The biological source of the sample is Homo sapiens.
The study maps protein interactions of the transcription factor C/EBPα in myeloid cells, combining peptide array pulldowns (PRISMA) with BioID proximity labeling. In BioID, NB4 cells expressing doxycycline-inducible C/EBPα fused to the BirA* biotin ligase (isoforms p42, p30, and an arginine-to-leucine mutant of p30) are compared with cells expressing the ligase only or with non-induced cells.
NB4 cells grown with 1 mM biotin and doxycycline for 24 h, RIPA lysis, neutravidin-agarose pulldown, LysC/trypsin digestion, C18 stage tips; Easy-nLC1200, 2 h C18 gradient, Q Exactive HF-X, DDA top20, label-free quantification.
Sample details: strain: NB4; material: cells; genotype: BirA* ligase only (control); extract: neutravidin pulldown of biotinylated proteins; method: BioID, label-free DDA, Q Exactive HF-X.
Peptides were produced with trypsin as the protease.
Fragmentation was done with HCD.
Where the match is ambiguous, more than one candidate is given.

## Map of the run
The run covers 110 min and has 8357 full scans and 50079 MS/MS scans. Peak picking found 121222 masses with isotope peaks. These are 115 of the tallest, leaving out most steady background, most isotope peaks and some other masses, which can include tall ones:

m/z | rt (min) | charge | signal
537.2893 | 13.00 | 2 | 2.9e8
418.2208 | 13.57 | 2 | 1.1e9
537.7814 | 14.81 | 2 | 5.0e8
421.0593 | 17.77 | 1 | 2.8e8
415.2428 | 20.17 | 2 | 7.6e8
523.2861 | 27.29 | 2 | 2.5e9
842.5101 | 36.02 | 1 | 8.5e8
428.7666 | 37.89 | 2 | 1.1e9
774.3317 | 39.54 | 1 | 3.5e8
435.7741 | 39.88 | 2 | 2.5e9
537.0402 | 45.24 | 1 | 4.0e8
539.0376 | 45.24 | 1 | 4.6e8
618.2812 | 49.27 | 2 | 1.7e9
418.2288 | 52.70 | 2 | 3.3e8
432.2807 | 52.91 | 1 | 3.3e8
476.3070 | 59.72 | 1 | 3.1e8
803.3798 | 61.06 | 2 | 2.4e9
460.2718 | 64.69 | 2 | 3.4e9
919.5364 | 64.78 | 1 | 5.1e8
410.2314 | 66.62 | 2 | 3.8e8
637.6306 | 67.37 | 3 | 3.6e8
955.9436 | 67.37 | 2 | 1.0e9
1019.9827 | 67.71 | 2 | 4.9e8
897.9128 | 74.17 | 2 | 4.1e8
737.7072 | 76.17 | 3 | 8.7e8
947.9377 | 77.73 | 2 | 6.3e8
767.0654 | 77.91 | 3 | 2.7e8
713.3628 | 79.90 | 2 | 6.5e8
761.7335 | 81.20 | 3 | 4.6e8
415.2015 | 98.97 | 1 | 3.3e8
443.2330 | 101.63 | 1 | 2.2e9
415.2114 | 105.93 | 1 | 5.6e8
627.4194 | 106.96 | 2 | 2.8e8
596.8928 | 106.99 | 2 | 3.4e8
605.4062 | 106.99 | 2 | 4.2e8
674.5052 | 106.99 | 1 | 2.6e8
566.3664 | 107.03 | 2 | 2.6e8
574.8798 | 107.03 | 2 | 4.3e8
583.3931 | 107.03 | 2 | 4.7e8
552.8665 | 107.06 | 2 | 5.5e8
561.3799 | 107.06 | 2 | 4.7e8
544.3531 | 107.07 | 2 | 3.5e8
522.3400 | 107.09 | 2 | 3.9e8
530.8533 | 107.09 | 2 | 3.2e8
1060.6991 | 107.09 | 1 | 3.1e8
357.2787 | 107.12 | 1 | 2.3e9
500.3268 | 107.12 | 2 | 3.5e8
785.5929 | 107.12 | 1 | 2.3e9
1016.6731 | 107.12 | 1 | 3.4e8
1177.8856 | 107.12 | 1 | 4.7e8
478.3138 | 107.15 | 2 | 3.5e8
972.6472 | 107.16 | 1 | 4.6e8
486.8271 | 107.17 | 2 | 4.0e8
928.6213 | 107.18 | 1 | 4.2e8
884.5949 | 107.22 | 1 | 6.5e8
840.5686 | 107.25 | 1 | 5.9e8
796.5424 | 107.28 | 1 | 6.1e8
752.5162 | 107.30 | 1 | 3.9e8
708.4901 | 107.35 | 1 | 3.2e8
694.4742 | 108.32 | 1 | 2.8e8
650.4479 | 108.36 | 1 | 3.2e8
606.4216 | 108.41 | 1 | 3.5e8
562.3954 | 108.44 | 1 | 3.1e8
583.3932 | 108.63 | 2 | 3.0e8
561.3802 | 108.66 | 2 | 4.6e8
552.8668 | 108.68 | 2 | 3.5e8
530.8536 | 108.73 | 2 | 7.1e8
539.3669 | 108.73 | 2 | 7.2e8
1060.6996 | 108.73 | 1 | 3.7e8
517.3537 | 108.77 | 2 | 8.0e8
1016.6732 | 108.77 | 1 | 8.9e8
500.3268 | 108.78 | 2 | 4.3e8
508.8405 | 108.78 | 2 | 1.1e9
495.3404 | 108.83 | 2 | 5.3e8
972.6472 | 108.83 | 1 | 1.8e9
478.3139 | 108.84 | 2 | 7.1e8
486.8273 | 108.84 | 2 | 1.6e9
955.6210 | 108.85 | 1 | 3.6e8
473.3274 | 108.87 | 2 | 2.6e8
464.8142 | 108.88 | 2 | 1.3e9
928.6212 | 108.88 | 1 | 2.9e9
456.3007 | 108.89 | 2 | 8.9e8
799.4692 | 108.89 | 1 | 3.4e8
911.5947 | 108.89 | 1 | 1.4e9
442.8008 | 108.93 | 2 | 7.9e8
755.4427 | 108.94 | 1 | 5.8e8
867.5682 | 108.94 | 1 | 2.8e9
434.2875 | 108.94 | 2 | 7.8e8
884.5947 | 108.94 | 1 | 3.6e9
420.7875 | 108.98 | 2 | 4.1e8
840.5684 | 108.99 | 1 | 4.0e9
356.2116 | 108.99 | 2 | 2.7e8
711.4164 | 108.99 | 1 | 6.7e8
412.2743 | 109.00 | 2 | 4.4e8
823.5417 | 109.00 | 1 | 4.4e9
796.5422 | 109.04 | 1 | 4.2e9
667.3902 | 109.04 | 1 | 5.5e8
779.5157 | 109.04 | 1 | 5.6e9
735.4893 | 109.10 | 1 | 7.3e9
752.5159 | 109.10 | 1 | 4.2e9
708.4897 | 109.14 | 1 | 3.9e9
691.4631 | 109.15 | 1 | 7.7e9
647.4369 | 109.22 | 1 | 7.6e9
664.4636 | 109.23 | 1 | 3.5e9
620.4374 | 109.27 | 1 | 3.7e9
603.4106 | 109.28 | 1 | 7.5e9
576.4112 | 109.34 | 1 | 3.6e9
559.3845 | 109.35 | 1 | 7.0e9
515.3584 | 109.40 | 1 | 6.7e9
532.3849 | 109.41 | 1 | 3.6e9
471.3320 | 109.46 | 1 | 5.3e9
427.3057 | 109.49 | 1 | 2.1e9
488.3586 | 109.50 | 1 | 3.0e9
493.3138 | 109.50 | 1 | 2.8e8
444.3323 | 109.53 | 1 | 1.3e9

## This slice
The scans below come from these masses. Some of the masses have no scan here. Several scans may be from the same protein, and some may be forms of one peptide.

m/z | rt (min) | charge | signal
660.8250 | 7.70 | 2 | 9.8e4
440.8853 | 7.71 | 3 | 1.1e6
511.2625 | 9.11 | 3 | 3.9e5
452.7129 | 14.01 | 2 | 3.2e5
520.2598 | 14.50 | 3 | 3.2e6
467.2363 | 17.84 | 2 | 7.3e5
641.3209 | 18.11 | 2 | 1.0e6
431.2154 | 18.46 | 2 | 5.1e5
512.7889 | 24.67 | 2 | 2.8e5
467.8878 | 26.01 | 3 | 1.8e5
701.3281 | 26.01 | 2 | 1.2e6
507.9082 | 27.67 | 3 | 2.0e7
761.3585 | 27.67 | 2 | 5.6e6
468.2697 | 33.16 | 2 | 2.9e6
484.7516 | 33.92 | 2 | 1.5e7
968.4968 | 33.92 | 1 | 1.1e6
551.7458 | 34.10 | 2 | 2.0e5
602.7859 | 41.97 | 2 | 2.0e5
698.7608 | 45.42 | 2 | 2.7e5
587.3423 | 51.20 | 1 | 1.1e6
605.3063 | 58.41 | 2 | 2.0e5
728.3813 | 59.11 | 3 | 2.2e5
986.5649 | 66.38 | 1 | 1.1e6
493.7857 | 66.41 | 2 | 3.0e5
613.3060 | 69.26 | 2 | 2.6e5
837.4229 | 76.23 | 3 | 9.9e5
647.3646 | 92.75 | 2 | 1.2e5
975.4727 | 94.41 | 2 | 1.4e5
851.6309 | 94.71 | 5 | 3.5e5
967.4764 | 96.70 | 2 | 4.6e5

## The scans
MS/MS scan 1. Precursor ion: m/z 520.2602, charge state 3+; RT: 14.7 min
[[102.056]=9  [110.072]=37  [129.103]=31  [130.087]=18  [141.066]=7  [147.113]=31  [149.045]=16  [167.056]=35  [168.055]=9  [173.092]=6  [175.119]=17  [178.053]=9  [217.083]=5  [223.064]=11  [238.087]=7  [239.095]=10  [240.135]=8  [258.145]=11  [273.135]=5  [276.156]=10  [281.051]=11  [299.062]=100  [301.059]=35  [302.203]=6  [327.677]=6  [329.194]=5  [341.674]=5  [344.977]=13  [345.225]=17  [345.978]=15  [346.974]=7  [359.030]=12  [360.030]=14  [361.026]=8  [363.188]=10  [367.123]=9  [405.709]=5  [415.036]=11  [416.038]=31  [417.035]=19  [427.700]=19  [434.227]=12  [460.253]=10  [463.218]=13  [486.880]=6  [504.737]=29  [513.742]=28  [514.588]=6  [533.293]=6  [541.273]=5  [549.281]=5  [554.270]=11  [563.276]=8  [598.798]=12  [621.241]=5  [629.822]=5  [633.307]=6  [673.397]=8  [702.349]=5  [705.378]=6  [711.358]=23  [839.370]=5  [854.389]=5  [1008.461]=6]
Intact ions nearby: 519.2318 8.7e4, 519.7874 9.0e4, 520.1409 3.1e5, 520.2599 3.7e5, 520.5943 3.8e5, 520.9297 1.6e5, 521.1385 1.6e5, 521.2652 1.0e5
Potential peptides: {"HYRGPAGDATVASEK": "99%"}
Fragment assignments: 102.056: imm E; 110.072: imm H; 129.103: y1-H2O; 130.087: y1-NH3; 147.113: y1; 173.092: y3-H2O++; 258.145: y2-H2O; 273.135: a2; 276.156: y2; 341.674: b6++; 363.188: y3; 427.700: b8++; 434.227: y4; 463.218: b9++; 504.737: b10-H2O++; 513.742: b10++; 514.588: parent-NH3+++; 533.293: y5; 554.270: b11-H2O++; 563.276: b11++; 598.798: b12++; 629.822: y13++; 633.307: b13-H2O++; 702.349: y14-H2O++; 705.378: y7; 711.358: y14++; 854.389: b8; 1008.461: b10-H2O

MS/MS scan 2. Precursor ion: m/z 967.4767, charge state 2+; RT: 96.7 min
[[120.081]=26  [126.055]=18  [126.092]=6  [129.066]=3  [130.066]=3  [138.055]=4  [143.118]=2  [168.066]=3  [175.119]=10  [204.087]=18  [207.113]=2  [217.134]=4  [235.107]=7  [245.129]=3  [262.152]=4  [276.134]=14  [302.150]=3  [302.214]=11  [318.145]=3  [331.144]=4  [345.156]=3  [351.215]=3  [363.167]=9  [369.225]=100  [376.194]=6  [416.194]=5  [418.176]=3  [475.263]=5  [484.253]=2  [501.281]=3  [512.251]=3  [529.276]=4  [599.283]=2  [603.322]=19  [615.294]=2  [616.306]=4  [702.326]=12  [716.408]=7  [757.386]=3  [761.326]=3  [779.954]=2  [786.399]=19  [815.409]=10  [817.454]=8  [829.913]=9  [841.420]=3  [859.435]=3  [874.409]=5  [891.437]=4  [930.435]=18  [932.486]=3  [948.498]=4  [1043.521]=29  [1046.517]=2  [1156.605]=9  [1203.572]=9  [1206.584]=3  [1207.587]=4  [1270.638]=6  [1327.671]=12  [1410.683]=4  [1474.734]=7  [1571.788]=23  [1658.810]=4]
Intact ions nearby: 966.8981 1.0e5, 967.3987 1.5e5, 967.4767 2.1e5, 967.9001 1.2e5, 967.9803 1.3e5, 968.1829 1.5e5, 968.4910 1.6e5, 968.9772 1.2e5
Potential peptides: {"GAFSPFGNIIDLSMDPPR": "99%"}
Fragment assignments: 120.081: imm F; 129.066: b2; 175.119: y1; 207.113: internal-FS-CO; 217.134: internal-PF-CO; 235.107: internal-FS; 245.129: internal-PF; 276.134: b3; 302.150: internal-PFG; 345.156: b4-H2O; 351.215: y3-H2O; 363.167: b4; 369.225: y3; 416.194: internal-PFGN; 484.253: y4; 529.276: internal-PFGNI; 615.294: y5; 702.326: y6; 761.326: b8-NH3; 786.399: y14++; 815.409: y7; 829.913: y15++; 874.409: b9-NH3; 891.437: b9; 930.435: y8; 1043.521: y9; 1156.605: y10; 1270.638: y11; 1327.671: y12; 1474.734: y13; 1571.788: y14; 1658.810: y15

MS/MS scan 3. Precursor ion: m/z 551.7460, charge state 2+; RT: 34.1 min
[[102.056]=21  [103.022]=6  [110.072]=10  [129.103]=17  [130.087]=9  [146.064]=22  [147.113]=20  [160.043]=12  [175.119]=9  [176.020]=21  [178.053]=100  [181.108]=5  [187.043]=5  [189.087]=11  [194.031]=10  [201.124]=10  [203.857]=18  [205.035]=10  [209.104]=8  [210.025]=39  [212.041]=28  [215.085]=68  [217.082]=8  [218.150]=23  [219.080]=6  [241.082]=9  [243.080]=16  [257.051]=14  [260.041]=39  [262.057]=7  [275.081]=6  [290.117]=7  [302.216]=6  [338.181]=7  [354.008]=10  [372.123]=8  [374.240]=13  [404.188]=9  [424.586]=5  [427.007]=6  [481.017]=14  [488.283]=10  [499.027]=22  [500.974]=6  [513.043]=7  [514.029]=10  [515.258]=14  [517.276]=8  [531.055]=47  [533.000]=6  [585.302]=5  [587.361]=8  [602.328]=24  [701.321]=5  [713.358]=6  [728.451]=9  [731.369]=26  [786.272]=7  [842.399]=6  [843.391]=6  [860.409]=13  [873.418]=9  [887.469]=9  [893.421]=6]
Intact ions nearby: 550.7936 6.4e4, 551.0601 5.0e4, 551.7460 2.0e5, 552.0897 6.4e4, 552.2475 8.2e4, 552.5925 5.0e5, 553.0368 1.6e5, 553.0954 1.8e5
Potential peptides: {"C(+39.99)VEENNGVAK": "75%", "none of these": "25%"}
Fragment assignments: 102.056: imm E; 129.103: y1-H2O; 130.087: y1-NH3; 147.113: y1; 201.124: y2-NH3; 215.085: a2; 218.150: y2; 243.080: b2; 372.123: b3; 374.240: y4; 488.283: y5; 585.302: y6-NH3; 602.328: y6; 713.358: y7-H2O; 731.369: y7; 786.272: b7; 842.399: y8-H2O; 843.391: y8-NH3; 860.409: y8

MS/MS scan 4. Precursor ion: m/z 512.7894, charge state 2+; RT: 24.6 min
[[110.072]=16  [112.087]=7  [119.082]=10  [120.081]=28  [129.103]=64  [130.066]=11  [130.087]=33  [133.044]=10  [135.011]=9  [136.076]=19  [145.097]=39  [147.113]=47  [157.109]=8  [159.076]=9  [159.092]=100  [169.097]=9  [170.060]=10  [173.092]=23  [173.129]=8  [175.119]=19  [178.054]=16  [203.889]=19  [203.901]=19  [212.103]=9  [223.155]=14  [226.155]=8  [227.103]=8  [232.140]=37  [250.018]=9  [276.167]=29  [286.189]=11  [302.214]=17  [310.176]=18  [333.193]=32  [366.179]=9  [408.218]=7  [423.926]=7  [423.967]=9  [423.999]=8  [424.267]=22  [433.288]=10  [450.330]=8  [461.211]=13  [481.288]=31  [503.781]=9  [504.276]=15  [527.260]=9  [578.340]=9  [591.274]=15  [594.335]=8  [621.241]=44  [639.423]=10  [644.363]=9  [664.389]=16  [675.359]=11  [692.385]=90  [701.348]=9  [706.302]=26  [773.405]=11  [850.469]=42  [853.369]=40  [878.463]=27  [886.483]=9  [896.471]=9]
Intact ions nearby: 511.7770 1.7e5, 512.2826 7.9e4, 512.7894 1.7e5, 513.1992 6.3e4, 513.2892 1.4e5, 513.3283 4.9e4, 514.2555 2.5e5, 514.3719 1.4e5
Potential peptides: {"RGPLGPNWK": "99%"}
Fragment assignments: 112.087: imm R-NH3; 129.103: y1-H2O; 130.087: y1-NH3; 147.113: y1; 159.092: imm W; 232.140: b5-H2O++; 333.193: y2; 424.267: b4; 481.288: b5; 503.781: parent-H2O++; 504.276: parent-NH3++; 527.260: y4-NH3; 578.340: b6; 664.389: a7; 675.359: b7-NH3; 692.385: b7; 850.469: a8; 878.463: b8

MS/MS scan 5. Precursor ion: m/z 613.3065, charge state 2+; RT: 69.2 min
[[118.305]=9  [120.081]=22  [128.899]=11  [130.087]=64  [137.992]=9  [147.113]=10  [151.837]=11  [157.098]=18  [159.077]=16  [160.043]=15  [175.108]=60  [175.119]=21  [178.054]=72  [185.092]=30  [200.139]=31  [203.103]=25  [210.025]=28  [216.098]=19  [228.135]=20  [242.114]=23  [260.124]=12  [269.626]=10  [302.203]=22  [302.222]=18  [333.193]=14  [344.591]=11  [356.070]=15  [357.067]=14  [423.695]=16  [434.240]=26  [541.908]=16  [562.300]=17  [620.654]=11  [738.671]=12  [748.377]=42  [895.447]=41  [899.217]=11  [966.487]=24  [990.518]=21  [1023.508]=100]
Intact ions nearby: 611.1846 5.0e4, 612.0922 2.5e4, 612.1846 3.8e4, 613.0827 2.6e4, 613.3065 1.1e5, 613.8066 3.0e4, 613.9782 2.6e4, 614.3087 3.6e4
Potential peptides: {"TTGAFWQTWK": "99%"}
Fragment assignments: 120.081: imm F; 130.087: y1-NH3; 147.113: y1; 159.077: internal-TG; 175.108: a2; 185.092: b2-H2O; 203.103: b2; 242.114: b3-H2O; 260.124: b3; 333.193: y2; 434.240: y3; 562.300: y4; 748.377: y5; 895.447: y6; 966.487: y7; 1023.508: y8

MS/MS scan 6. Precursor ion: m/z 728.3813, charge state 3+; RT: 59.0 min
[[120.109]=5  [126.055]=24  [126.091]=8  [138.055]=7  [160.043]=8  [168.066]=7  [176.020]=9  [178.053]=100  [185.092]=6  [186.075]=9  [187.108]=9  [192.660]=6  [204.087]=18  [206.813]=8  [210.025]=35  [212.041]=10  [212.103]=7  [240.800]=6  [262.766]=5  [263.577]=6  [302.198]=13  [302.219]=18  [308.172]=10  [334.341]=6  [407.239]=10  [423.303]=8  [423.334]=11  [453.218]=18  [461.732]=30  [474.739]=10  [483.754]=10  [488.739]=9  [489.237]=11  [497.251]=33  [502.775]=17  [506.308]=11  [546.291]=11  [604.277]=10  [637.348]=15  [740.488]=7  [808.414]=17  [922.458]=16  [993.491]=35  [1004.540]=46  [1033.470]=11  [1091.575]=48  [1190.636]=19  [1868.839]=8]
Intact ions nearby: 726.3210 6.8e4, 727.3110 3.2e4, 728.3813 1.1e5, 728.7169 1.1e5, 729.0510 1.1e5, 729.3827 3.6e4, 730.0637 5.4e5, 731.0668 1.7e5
Potential peptides: {"LGHVVMGNNAVSPYQQVIEK": "90%"}
Fragment assignments: 185.092: internal-SP; 187.108: internal-VS; 308.172: b3; 407.239: b4; 453.218: b9-NH3++; 461.732: b9++; 488.739: b10-NH3++; 489.237: b10-NH3++ iso1; 497.251: b10++; 502.775: y8++; 506.308: b5; 546.291: y9++; 637.348: b6; 808.414: b8; 922.458: b9; 993.491: b10; 1004.540: y8; 1091.575: y9; 1190.636: y10

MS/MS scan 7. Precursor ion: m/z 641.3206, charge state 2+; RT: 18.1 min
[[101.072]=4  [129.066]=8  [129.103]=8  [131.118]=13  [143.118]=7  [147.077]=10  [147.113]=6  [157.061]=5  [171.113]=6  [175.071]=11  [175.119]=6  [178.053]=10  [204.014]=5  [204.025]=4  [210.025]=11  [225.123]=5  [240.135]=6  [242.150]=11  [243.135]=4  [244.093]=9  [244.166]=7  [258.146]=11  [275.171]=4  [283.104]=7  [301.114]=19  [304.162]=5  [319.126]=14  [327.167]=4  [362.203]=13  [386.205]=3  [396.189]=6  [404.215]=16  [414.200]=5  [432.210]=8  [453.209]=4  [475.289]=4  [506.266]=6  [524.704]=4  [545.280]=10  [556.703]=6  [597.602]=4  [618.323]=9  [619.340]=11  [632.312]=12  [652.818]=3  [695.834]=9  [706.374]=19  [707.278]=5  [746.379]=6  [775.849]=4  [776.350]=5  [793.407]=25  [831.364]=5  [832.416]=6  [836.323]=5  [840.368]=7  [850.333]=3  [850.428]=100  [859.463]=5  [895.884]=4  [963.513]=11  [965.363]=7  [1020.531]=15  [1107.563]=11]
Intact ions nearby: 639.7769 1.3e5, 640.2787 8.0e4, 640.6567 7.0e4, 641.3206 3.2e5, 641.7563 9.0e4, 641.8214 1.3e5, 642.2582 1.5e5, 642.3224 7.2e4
Potential peptides: {"SSSGLGSSGSLSQK": "99%"}
Fragment assignments: 101.072: imm Q; 129.103: y1-H2O; 143.118: internal-GL-CO; 147.077: a2; 147.113: y1; 157.061: b2-H2O; 171.113: internal-GL; 175.071: b2; 244.093: b3-H2O; 258.146: y2-NH3; 275.171: y2; 301.114: b4-H2O; 319.126: b4; 362.203: y3; 404.215: a5; 414.200: b5-H2O; 432.210: b5; 475.289: y4; 545.280: y12-H2O++; 619.340: y6; 632.312: parent-H2O++; 706.374: y7; 793.407: y8; 832.416: y9-H2O; 850.428: y9; 963.513: y10; 1020.531: y11; 1107.563: y12

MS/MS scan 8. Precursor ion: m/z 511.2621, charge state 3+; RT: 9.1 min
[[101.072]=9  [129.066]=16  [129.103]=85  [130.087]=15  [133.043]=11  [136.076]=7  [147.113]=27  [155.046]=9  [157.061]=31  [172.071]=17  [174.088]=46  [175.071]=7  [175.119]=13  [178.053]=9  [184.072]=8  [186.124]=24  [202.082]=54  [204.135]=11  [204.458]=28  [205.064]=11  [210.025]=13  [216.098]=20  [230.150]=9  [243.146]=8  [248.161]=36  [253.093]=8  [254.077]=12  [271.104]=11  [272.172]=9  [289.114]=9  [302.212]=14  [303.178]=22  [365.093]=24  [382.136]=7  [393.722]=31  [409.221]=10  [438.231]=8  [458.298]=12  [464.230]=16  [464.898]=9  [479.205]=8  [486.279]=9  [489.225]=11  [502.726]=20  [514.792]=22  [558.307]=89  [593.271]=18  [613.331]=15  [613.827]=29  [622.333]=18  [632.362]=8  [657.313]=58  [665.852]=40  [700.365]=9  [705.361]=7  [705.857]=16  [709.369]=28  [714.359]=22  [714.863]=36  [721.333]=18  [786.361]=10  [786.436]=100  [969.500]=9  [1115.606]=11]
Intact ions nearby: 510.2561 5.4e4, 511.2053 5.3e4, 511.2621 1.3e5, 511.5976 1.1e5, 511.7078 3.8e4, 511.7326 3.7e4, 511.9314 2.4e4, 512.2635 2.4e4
Potential peptides: {"NSSQSGGKPGSSPITK": "99%"}
Fragment assignments: 101.072: imm Q; 129.103: y1-H2O; 130.087: y1-NH3; 147.113: y1; 157.061: internal-SS-H2O; 174.088: a2; 175.071: internal-SS; 184.072: b2-H2O; 186.124: internal-GK; 202.082: b2; 216.098: internal-SQ; 230.150: y2-H2O; 243.146: internal-GGK; 248.161: y2; 271.104: b3-H2O; 289.114: b3; 393.722: y8++; 458.298: y4; 486.279: y10++; 514.792: y11++; 558.307: y12++; 613.331: y13-H2O++; 613.827: y13-NH3++; 622.333: y13++; 632.362: y6; 665.852: y14++; 700.365: y15-H2O++; 709.369: y15++; 786.436: y8; 1115.606: y12

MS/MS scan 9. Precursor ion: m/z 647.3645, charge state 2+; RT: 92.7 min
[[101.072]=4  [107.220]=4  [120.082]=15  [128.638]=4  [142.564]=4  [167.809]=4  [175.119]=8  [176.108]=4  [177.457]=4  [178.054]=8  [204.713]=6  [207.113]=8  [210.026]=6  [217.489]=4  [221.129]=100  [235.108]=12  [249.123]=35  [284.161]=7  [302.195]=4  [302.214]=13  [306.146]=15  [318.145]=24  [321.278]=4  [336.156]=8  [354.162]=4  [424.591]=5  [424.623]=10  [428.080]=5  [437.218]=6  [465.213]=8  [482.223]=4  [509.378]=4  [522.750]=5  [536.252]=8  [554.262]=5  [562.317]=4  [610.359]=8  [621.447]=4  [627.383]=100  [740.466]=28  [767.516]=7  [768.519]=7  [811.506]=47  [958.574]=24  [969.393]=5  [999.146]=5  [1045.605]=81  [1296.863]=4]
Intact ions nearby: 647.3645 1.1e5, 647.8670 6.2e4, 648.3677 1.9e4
Potential peptides: {"TFSFAIPLIER": "99%"}
Fragment assignments: 120.082: imm F; 175.119: y1; 207.113: internal-FS-CO; 221.129: a2; 235.108: internal-FS; 249.123: b2; 306.146: internal-SFA; 318.145: b3-H2O; 336.156: b3; 465.213: b4-H2O; 536.252: b5-H2O; 554.262: b5; 610.359: y5-NH3; 627.383: y5; 740.466: y6; 811.506: y7; 958.574: y8; 1045.605: y9

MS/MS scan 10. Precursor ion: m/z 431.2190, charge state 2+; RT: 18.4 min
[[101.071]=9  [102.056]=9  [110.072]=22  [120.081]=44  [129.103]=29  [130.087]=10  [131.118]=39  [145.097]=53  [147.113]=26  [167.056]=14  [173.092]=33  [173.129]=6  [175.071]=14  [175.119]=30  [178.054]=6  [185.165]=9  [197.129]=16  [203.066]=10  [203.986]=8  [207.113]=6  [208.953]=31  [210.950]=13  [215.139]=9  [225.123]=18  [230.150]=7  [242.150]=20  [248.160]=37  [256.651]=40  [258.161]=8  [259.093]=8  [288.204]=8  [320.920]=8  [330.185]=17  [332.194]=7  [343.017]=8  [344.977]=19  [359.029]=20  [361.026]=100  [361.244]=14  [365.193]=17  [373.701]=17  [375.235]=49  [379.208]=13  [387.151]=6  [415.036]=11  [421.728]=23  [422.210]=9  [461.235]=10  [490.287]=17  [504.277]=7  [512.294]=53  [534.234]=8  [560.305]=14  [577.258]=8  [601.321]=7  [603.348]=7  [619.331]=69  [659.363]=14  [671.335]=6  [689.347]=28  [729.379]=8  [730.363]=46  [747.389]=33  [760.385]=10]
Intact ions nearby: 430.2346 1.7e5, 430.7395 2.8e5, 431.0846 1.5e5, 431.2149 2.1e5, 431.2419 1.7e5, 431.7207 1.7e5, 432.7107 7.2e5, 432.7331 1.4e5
Potential peptides: {"TAEVENAK": "95%"}
Fragment assignments: 102.056: imm E; 129.103: y1-H2O; 130.087: y1-NH3; 145.097: a2; 147.113: y1; 173.092: b2; 332.194: y3; 422.210: parent-H2O++; 461.235: y4; 560.305: y5; 671.335: y6-H2O; 689.347: y6; 760.385: y7

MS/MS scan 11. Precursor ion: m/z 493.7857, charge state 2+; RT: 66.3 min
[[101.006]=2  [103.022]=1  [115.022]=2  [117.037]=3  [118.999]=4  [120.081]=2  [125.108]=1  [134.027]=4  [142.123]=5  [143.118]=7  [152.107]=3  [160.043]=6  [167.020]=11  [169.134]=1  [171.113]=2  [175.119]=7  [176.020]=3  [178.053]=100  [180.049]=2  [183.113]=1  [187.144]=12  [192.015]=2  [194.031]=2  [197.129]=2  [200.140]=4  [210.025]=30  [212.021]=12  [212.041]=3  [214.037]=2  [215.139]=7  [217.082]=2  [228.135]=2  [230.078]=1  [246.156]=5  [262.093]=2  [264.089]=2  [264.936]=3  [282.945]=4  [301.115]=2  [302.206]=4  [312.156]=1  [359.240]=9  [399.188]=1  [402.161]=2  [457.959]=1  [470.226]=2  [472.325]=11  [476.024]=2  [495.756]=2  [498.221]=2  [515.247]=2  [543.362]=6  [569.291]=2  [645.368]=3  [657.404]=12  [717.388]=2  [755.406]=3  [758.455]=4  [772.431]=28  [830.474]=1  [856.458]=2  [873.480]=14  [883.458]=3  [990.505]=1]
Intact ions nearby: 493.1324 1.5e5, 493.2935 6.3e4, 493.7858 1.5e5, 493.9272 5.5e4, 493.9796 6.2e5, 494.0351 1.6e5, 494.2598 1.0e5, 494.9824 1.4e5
Potential peptides: {"LTDNALIAR": "99%"}
Fragment assignments: 175.119: y1; 187.144: a2; 197.129: b2-H2O; 215.139: b2; 246.156: y2; 301.115: internal-DNA; 312.156: b3-H2O; 359.240: y3; 402.161: internal-TDNA; 472.325: y4; 498.221: b5-NH3; 515.247: b5; 543.362: y5; 657.404: y6; 755.406: y7-NH3; 772.431: y7; 856.458: y8-NH3; 873.480: y8

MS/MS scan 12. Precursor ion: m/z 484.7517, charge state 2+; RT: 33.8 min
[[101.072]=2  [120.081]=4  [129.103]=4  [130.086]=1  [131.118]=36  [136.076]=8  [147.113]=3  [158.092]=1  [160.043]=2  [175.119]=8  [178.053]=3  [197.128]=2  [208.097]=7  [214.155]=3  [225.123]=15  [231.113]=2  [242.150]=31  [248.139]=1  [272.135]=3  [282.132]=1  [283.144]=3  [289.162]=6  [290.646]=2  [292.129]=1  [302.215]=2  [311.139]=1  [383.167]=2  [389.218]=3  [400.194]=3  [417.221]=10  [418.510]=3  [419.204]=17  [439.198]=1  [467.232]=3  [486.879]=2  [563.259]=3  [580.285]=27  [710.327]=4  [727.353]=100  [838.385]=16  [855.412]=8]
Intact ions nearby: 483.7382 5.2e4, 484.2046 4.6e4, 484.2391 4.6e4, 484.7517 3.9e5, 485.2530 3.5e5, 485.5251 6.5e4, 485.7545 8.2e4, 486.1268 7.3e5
Potential peptides: {"LQFYQNR": "99%"}
Fragment assignments: 101.072: imm Q; 120.081: imm F; 136.076: imm Y; 158.092: y1-NH3; 175.119: y1; 214.155: a2; 225.123: b2-NH3; 242.150: b2; 272.135: y2-NH3; 282.132: y4-NH3++; 283.144: internal-FY-CO; 289.162: y2; 290.646: y4++; 292.129: internal-YQ; 311.139: internal-FY; 389.218: b3; 400.194: y3-NH3; 417.221: y3; 439.198: internal-QFY; 563.259: y4-NH3; 580.285: y4; 710.327: y5-NH3; 727.353: y5; 838.385: y6-NH3; 855.412: y6

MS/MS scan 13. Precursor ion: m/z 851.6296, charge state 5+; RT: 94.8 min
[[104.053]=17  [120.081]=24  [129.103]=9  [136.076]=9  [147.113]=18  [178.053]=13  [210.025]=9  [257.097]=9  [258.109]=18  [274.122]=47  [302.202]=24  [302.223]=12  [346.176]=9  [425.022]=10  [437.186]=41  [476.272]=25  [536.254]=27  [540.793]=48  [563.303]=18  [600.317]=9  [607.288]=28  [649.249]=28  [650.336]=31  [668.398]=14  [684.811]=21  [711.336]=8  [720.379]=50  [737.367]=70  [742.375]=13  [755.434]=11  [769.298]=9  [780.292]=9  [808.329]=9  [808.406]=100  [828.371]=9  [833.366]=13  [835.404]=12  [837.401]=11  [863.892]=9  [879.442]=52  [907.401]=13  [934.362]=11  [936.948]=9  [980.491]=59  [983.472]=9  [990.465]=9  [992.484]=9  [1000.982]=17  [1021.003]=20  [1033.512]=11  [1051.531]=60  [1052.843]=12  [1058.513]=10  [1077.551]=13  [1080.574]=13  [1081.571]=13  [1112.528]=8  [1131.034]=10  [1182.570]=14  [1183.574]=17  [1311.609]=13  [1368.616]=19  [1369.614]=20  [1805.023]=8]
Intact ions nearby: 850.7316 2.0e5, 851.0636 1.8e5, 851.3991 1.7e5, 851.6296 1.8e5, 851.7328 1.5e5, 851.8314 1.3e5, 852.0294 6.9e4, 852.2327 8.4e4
Potential peptides: no confident match
Some peaks fit a peptide that may have been co-isolated: LC(+57.02)YVALDFEQEMATAASSSSLEK [z=3] - 147.113: y1; 274.122: b2; 437.186: b3; 476.272: y4; 536.254: b4; 563.303: y5; 607.288: b5; 650.336: y6; 720.379: b6; 737.367: y7; 808.406: y8; 835.404: b7; 879.442: y9; 980.491: y10; 1051.531: y11; 1182.570: y12; 1311.609: y13; 1368.616: b11

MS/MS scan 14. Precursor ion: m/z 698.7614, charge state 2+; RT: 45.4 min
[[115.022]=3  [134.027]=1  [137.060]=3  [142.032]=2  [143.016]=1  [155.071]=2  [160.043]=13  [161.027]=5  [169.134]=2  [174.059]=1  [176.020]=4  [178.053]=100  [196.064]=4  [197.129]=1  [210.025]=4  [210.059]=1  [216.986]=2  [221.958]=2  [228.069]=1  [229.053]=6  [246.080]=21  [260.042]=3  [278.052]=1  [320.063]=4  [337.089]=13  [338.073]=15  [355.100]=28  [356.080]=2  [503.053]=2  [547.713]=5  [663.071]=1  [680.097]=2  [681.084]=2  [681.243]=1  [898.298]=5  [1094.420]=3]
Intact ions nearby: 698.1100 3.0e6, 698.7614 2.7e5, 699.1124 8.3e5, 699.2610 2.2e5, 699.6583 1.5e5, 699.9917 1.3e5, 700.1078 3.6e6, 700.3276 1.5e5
Potential peptides: {"(+42.01)-MEPVGC(+57.02)C(+57.02)GEC(+57.02)R": "90%"}
Fragment assignments: 174.059: b1; 547.713: y9++; 681.243: y5; 898.298: y7; 1094.420: y9

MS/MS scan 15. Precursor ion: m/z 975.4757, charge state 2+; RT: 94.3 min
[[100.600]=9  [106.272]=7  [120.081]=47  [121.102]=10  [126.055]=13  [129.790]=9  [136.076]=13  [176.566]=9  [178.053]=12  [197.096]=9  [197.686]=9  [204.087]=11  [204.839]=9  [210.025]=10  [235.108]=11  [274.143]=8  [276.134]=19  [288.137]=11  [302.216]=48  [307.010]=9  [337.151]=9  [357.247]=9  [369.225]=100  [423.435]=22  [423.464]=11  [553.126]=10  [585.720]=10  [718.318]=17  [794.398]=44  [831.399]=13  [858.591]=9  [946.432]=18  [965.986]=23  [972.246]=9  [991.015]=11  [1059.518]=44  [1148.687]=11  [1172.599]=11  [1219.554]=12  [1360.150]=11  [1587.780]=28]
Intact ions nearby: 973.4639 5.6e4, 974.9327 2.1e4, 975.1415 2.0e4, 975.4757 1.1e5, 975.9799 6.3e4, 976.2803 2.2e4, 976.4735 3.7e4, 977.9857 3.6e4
Relative to scan 2, this peptide measures about 16.00 Da heavier. Shared peaks include that scan's b3 and y3. Shifted by that mass: scan 2's y6 to 718.318, y7 to 831.399, y8 to 946.432, y9 to 1059.518, y10 to 1172.599.
Potential peptides: {"GAFSPFGNIIDLSM(+15.99)DPPR": "90%"}
Fragment assignments: 120.081: imm F; 235.108: internal-FS; 276.134: b3; 369.225: y3; 718.318: y6; 794.398: y14++; 831.399: y7; 946.432: y8; 1059.518: y9; 1172.599: y10; 1587.780: y14

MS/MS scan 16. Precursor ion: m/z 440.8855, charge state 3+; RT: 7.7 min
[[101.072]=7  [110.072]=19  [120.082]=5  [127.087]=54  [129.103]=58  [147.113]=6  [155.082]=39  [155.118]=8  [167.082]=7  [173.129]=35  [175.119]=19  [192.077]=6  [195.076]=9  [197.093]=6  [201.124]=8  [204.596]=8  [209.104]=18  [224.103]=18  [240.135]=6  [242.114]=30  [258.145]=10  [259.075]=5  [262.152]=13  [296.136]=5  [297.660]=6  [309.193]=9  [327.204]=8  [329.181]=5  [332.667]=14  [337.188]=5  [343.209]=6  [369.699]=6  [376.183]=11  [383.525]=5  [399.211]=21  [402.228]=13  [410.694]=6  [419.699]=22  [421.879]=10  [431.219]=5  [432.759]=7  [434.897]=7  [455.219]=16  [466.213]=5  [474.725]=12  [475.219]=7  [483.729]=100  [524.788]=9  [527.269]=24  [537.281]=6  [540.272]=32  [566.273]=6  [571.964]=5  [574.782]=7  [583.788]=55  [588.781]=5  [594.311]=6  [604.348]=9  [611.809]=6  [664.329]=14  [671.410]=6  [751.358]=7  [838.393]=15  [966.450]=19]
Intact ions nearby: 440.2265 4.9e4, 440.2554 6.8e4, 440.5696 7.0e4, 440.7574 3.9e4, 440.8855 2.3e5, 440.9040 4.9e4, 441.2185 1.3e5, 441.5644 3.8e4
Potential peptides: {"GPSLGASSHQHSR": "99%"}
Fragment assignments: 101.072: imm Q; 110.072: imm H; 127.087: a2; 155.082: b2; 173.129: internal-SL-CO; 175.119: y1; 201.124: internal-SL; 224.103: b3-H2O; 240.135: internal-SLG-H2O; 242.114: b3; 258.145: internal-SLG; 262.152: y2; 329.181: internal-SLGA; 332.667: y5++; 337.188: b4-H2O; 376.183: y6++; 399.211: y3; 410.694: y7-H2O++; 419.699: y7++; 421.879: y12+++; 455.219: y8++; 474.725: y9-H2O++; 475.219: y9-NH3++; 483.729: y9++; 527.269: y4; 540.272: y10++; 574.782: y11-H2O++; 583.788: y11++; 664.329: y5; 751.358: y6; 838.393: y7; 966.450: y9

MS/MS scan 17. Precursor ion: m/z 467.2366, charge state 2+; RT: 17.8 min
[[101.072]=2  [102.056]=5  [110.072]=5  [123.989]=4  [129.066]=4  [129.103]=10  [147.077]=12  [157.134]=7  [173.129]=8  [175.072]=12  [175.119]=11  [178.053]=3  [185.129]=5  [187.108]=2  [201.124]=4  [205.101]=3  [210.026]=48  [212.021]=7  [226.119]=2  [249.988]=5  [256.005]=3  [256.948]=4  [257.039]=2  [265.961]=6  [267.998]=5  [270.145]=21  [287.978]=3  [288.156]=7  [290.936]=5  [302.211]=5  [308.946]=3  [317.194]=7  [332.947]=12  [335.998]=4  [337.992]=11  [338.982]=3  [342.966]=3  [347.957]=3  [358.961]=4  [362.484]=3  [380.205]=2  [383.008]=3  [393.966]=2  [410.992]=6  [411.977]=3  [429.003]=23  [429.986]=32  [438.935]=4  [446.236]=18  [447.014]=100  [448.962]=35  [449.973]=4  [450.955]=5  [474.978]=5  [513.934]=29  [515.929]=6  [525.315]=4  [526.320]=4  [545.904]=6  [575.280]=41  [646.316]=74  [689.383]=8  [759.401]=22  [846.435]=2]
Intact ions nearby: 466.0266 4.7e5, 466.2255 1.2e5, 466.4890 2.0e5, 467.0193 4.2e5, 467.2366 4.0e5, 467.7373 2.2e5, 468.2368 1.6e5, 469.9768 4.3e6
Potential peptides: {"SSLAEEAAR": "99%"}
Fragment assignments: 102.056: imm E; 147.077: a2; 175.072: b2; 175.119: y1; 270.145: b3-H2O; 288.156: b3; 317.194: y3; 380.205: y7++; 446.236: y4; 575.280: y5; 646.316: y6; 759.401: y7; 846.435: y8

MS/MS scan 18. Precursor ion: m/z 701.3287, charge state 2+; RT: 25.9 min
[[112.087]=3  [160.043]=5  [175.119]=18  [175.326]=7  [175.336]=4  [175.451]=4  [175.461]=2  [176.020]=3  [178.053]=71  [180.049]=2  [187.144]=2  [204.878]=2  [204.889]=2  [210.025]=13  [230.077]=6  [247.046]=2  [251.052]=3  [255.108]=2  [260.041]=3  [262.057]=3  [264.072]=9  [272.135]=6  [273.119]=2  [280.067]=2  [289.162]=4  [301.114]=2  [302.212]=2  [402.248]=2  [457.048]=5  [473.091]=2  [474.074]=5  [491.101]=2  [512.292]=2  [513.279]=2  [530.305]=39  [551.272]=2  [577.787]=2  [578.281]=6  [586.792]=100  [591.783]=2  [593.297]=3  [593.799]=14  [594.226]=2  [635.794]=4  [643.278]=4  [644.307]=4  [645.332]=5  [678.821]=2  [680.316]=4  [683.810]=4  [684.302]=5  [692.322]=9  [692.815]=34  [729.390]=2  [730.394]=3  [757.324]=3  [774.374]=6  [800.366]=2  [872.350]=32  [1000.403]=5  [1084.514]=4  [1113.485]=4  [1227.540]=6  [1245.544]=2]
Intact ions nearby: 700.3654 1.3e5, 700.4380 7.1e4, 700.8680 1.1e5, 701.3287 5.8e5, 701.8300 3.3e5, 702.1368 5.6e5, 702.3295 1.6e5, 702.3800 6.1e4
Potential peptides: {"GGDAGNREDQINR": "99%"}
Fragment assignments: 112.087: imm R-NH3; 175.119: y1; 230.077: b3; 272.135: y2-NH3; 273.119: a4; 289.162: y2; 301.114: b4; 402.248: y3; 512.292: y4-H2O; 513.279: y4-NH3; 530.305: y4; 551.272: y9++; 577.787: y10-H2O++; 578.281: y10-NH3++; 586.792: y10++; 635.794: y11-NH3++; 644.307: y11++; 645.332: y5; 692.322: parent-H2O++; 692.815: parent-NH3++; 757.324: b8; 774.374: y6; 872.350: b9; 1000.403: b10; 1084.514: y9-NH3; 1113.485: b11; 1227.540: b12

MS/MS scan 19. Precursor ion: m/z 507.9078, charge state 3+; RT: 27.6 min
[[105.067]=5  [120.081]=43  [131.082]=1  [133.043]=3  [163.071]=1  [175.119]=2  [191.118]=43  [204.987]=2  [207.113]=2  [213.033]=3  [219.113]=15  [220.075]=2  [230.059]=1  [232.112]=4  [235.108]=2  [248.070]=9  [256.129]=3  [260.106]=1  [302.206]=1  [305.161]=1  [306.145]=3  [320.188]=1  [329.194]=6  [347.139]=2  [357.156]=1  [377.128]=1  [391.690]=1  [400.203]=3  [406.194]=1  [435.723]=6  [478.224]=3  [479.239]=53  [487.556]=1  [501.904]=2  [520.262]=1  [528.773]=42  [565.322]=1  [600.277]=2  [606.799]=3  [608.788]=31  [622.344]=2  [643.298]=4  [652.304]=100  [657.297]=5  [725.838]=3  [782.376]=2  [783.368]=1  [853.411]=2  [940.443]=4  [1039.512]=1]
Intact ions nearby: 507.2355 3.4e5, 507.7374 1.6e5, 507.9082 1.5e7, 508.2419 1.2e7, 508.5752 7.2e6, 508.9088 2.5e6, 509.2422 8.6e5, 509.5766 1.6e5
Potential peptides: {"AFSC(+57.02)VSAC(+57.02)GPRPGR": "99%"}
Fragment assignments: 120.081: imm F; 133.043: imm C(cam); 175.119: y1; 191.118: a2; 207.113: internal-FS-CO; 219.113: b2; 220.075: internal-SC(+57.02)-CO; 230.059: internal-SC(+57.02)-H2O; 232.112: internal-C(+57.02)V-CO; 235.108: internal-FS; 248.070: internal-SC(+57.02); 260.106: internal-C(+57.02)V; 306.145: b3; 320.188: y6++; 329.194: y3; 347.139: internal-SC(+57.02)V; 391.690: y7-NH3++; 400.203: y7++; 406.194: y11+++; 435.723: y8++; 479.239: y9++; 501.904: parent-H2O+++; 520.262: y10-NH3++; 528.773: y10++; 565.322: y5-NH3; 600.277: y11-NH3++; 608.788: y11++; 622.344: y6-NH3; 643.298: y12-H2O++; 652.304: y12++; 725.838: y13++; 782.376: y7-NH3; 853.411: y8-NH3; 940.443: y9-NH3; 1039.512: y10-NH3

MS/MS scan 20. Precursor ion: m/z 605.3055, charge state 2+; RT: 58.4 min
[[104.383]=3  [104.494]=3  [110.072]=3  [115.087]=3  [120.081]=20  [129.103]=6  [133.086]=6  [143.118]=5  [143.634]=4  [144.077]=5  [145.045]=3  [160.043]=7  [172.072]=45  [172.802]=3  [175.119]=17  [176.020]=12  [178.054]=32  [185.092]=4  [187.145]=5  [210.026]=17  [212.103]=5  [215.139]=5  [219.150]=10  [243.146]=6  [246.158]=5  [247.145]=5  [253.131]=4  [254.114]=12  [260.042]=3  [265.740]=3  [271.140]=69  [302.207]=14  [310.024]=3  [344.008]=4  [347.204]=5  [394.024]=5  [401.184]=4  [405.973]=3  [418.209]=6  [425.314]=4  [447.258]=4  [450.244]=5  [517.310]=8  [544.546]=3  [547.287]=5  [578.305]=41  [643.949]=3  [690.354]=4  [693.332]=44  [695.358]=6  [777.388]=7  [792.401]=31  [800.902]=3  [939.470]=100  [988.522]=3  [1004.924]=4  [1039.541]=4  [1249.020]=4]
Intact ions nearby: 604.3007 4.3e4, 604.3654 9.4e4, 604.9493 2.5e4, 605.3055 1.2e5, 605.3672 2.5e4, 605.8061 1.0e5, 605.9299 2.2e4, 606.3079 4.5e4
Potential peptides: {"NGVFVDGAFQR": "99%"}
Fragment assignments: 120.081: imm F; 144.077: a2; 172.072: b2; 175.119: y1; 219.150: internal-VF-CO; 243.146: a3; 247.145: internal-VF; 253.131: b3-H2O; 254.114: b3-NH3; 271.140: b3; 401.184: b4-NH3; 418.209: b4; 450.244: y3; 578.305: y5; 693.332: y6; 792.401: y7; 939.470: y8

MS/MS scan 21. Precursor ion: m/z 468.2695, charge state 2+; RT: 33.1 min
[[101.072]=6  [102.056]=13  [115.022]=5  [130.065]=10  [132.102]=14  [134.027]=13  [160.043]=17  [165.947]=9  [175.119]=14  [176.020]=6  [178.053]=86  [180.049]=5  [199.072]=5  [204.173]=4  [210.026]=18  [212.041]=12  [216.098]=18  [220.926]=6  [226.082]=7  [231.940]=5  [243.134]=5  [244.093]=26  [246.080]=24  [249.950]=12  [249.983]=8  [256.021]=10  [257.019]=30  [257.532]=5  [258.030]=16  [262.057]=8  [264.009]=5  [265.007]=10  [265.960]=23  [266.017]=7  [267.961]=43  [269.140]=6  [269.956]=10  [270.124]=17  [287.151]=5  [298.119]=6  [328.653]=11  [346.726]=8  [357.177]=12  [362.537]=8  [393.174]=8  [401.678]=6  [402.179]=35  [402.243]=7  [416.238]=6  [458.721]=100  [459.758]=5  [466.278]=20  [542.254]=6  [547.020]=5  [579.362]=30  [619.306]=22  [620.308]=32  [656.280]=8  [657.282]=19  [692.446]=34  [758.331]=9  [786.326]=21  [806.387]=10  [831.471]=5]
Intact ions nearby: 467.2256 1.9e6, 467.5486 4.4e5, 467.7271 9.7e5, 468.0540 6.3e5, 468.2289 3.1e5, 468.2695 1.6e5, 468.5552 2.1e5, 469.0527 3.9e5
Potential peptides: {"NELIYKR": "85%", "none of these": "15%"}
Fragment assignments: 102.056: imm E; 175.119: y1; 216.098: a2; 226.082: b2-H2O; 244.093: b2; 346.726: y5++; 357.177: b3; 402.243: y6-H2O++; 459.758: parent-NH3++; 466.278: y3; 579.362: y4; 692.446: y5

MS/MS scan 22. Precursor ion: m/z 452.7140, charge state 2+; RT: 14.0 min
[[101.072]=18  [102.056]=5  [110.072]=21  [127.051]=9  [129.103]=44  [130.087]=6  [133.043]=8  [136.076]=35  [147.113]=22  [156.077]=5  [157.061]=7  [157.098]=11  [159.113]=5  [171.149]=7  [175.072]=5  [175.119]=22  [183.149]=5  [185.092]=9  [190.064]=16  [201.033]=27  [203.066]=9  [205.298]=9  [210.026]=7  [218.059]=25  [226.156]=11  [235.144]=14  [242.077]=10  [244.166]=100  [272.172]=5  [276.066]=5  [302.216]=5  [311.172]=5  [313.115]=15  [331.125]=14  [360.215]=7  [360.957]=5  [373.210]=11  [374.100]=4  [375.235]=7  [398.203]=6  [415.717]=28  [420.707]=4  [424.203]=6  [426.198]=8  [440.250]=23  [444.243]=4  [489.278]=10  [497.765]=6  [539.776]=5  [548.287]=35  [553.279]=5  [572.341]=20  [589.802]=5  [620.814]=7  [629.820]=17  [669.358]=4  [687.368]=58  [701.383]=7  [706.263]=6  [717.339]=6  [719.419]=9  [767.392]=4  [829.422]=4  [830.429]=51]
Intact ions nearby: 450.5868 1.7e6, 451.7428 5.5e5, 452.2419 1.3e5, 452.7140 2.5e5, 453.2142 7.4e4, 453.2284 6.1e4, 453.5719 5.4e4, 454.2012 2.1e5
Potential peptides: {"GC(+57.02)DGGTIPK": "99%"}
Fragment assignments: 129.103: y1-H2O; 130.087: y1-NH3; 133.043: imm C(cam); 147.113: y1; 190.064: a2; 218.059: b2; 226.156: y2-H2O; 244.166: y2; 331.125: internal-DGGT; 424.203: y8++; 572.341: y6; 669.358: y7-H2O; 687.368: y7

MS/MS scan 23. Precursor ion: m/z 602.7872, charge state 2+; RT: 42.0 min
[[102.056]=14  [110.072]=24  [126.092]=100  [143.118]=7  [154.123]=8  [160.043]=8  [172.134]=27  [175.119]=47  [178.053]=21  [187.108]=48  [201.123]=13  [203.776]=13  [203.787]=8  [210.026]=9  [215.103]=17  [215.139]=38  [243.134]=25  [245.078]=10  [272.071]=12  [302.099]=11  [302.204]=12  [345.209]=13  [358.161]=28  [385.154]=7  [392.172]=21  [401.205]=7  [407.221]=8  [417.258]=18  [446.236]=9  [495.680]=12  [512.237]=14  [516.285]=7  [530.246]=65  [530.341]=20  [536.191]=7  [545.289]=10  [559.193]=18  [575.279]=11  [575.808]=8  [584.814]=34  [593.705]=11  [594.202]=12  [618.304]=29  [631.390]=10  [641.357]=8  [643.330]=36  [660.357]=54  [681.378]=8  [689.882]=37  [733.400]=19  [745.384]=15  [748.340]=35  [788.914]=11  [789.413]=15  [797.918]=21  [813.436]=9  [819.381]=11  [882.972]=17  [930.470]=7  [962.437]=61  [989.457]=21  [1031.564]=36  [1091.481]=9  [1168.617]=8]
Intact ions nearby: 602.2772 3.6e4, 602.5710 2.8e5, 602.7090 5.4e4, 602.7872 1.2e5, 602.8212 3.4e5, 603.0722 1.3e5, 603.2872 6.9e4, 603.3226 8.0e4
Potential peptides: {"LEDVENLGC(+57.02)R": "99%"}
Fragment assignments: 102.056: imm E; 175.119: y1; 215.139: a2; 243.134: b2; 358.161: b3; 392.172: y3; 748.340: y6; 962.437: y8; 1091.481: y9

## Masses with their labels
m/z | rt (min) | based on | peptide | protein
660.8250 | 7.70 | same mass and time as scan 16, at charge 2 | GPSLGASSHQHSR | CENPA
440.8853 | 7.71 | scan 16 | GPSLGASSHQHSR | CENPA
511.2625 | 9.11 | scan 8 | NSSQSGGKPGSSPITK | MED1
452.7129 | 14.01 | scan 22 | GC(+57.02)DGGTIPK | RTF2
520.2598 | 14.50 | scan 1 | HYRGPAGDATVASEK | SLC1A5
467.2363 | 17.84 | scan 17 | SSLAEEAAR | MRPL4
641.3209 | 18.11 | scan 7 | SSSGLGSSGSLSQK | MED1
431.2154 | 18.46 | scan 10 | TAEVENAK | KRT83 (or a close relative), a contaminant
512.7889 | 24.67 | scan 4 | RGPLGPNWK | PITPNB (or a close relative)
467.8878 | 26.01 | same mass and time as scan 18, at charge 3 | GGDAGNREDQINR | RPL7
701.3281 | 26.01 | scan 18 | GGDAGNREDQINR | RPL7
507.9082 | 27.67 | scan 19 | AFSC(+57.02)VSAC(+57.02)GPRPGR | -
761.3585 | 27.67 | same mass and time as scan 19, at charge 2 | AFSC(+57.02)VSAC(+57.02)GPRPGR | -
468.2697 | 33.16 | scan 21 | NELIYKR | RPL7
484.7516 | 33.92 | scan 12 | LQFYQNR | KRT83 (or a close relative), a contaminant
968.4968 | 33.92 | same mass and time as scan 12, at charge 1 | LQFYQNR | KRT83 (or a close relative), a contaminant
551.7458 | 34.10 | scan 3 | C(+39.99)VEENNGVAK (uncertain) | SLC1A5, if the peptide is right
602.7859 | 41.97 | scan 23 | LEDVENLGC(+57.02)R | ANAPC7
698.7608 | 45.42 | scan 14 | (+42.01)-MEPVGC(+57.02)C(+57.02)GEC(+57.02)R | FBXO22
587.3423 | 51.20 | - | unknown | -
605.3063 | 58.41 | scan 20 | NGVFVDGAFQR | FOXK1
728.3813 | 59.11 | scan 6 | LGHVVMGNNAVSPYQQVIEK | EIF3E
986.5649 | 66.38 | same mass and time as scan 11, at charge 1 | LTDNALIAR | RPL7
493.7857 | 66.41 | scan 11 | LTDNALIAR | RPL7
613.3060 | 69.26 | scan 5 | TTGAFWQTWK | XAB2
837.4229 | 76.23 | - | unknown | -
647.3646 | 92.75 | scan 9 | TFSFAIPLIER | DDX50
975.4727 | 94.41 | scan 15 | GAFSPFGNIIDLSM(+15.99)DPPR | NELFE
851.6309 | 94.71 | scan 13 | unknown | -
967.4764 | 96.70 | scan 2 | GAFSPFGNIIDLSMDPPR | NELFE

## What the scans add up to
- Scans 7 and 8: 2 peptides of Mediator of RNA polymerase II transcription subunit 1 (MED1, Q15648). These scans cover residues 1145-1160 and 1245-1258 of its 1581 residues.
- Scans 10 and 12: 2 peptides of Keratin, type II cuticular Hb3 (KRT83, P78385), a common contaminant. These scans cover residues 143-149 and 338-345 of its 493 residues. Each could also come from a close relative.
- Scans 11, 18 and 21: 3 peptides of Large ribosomal subunit protein uL30 (RPL7, P18124). These scans cover residues 151-157, 169-177 and 230-242 of its 248 residues.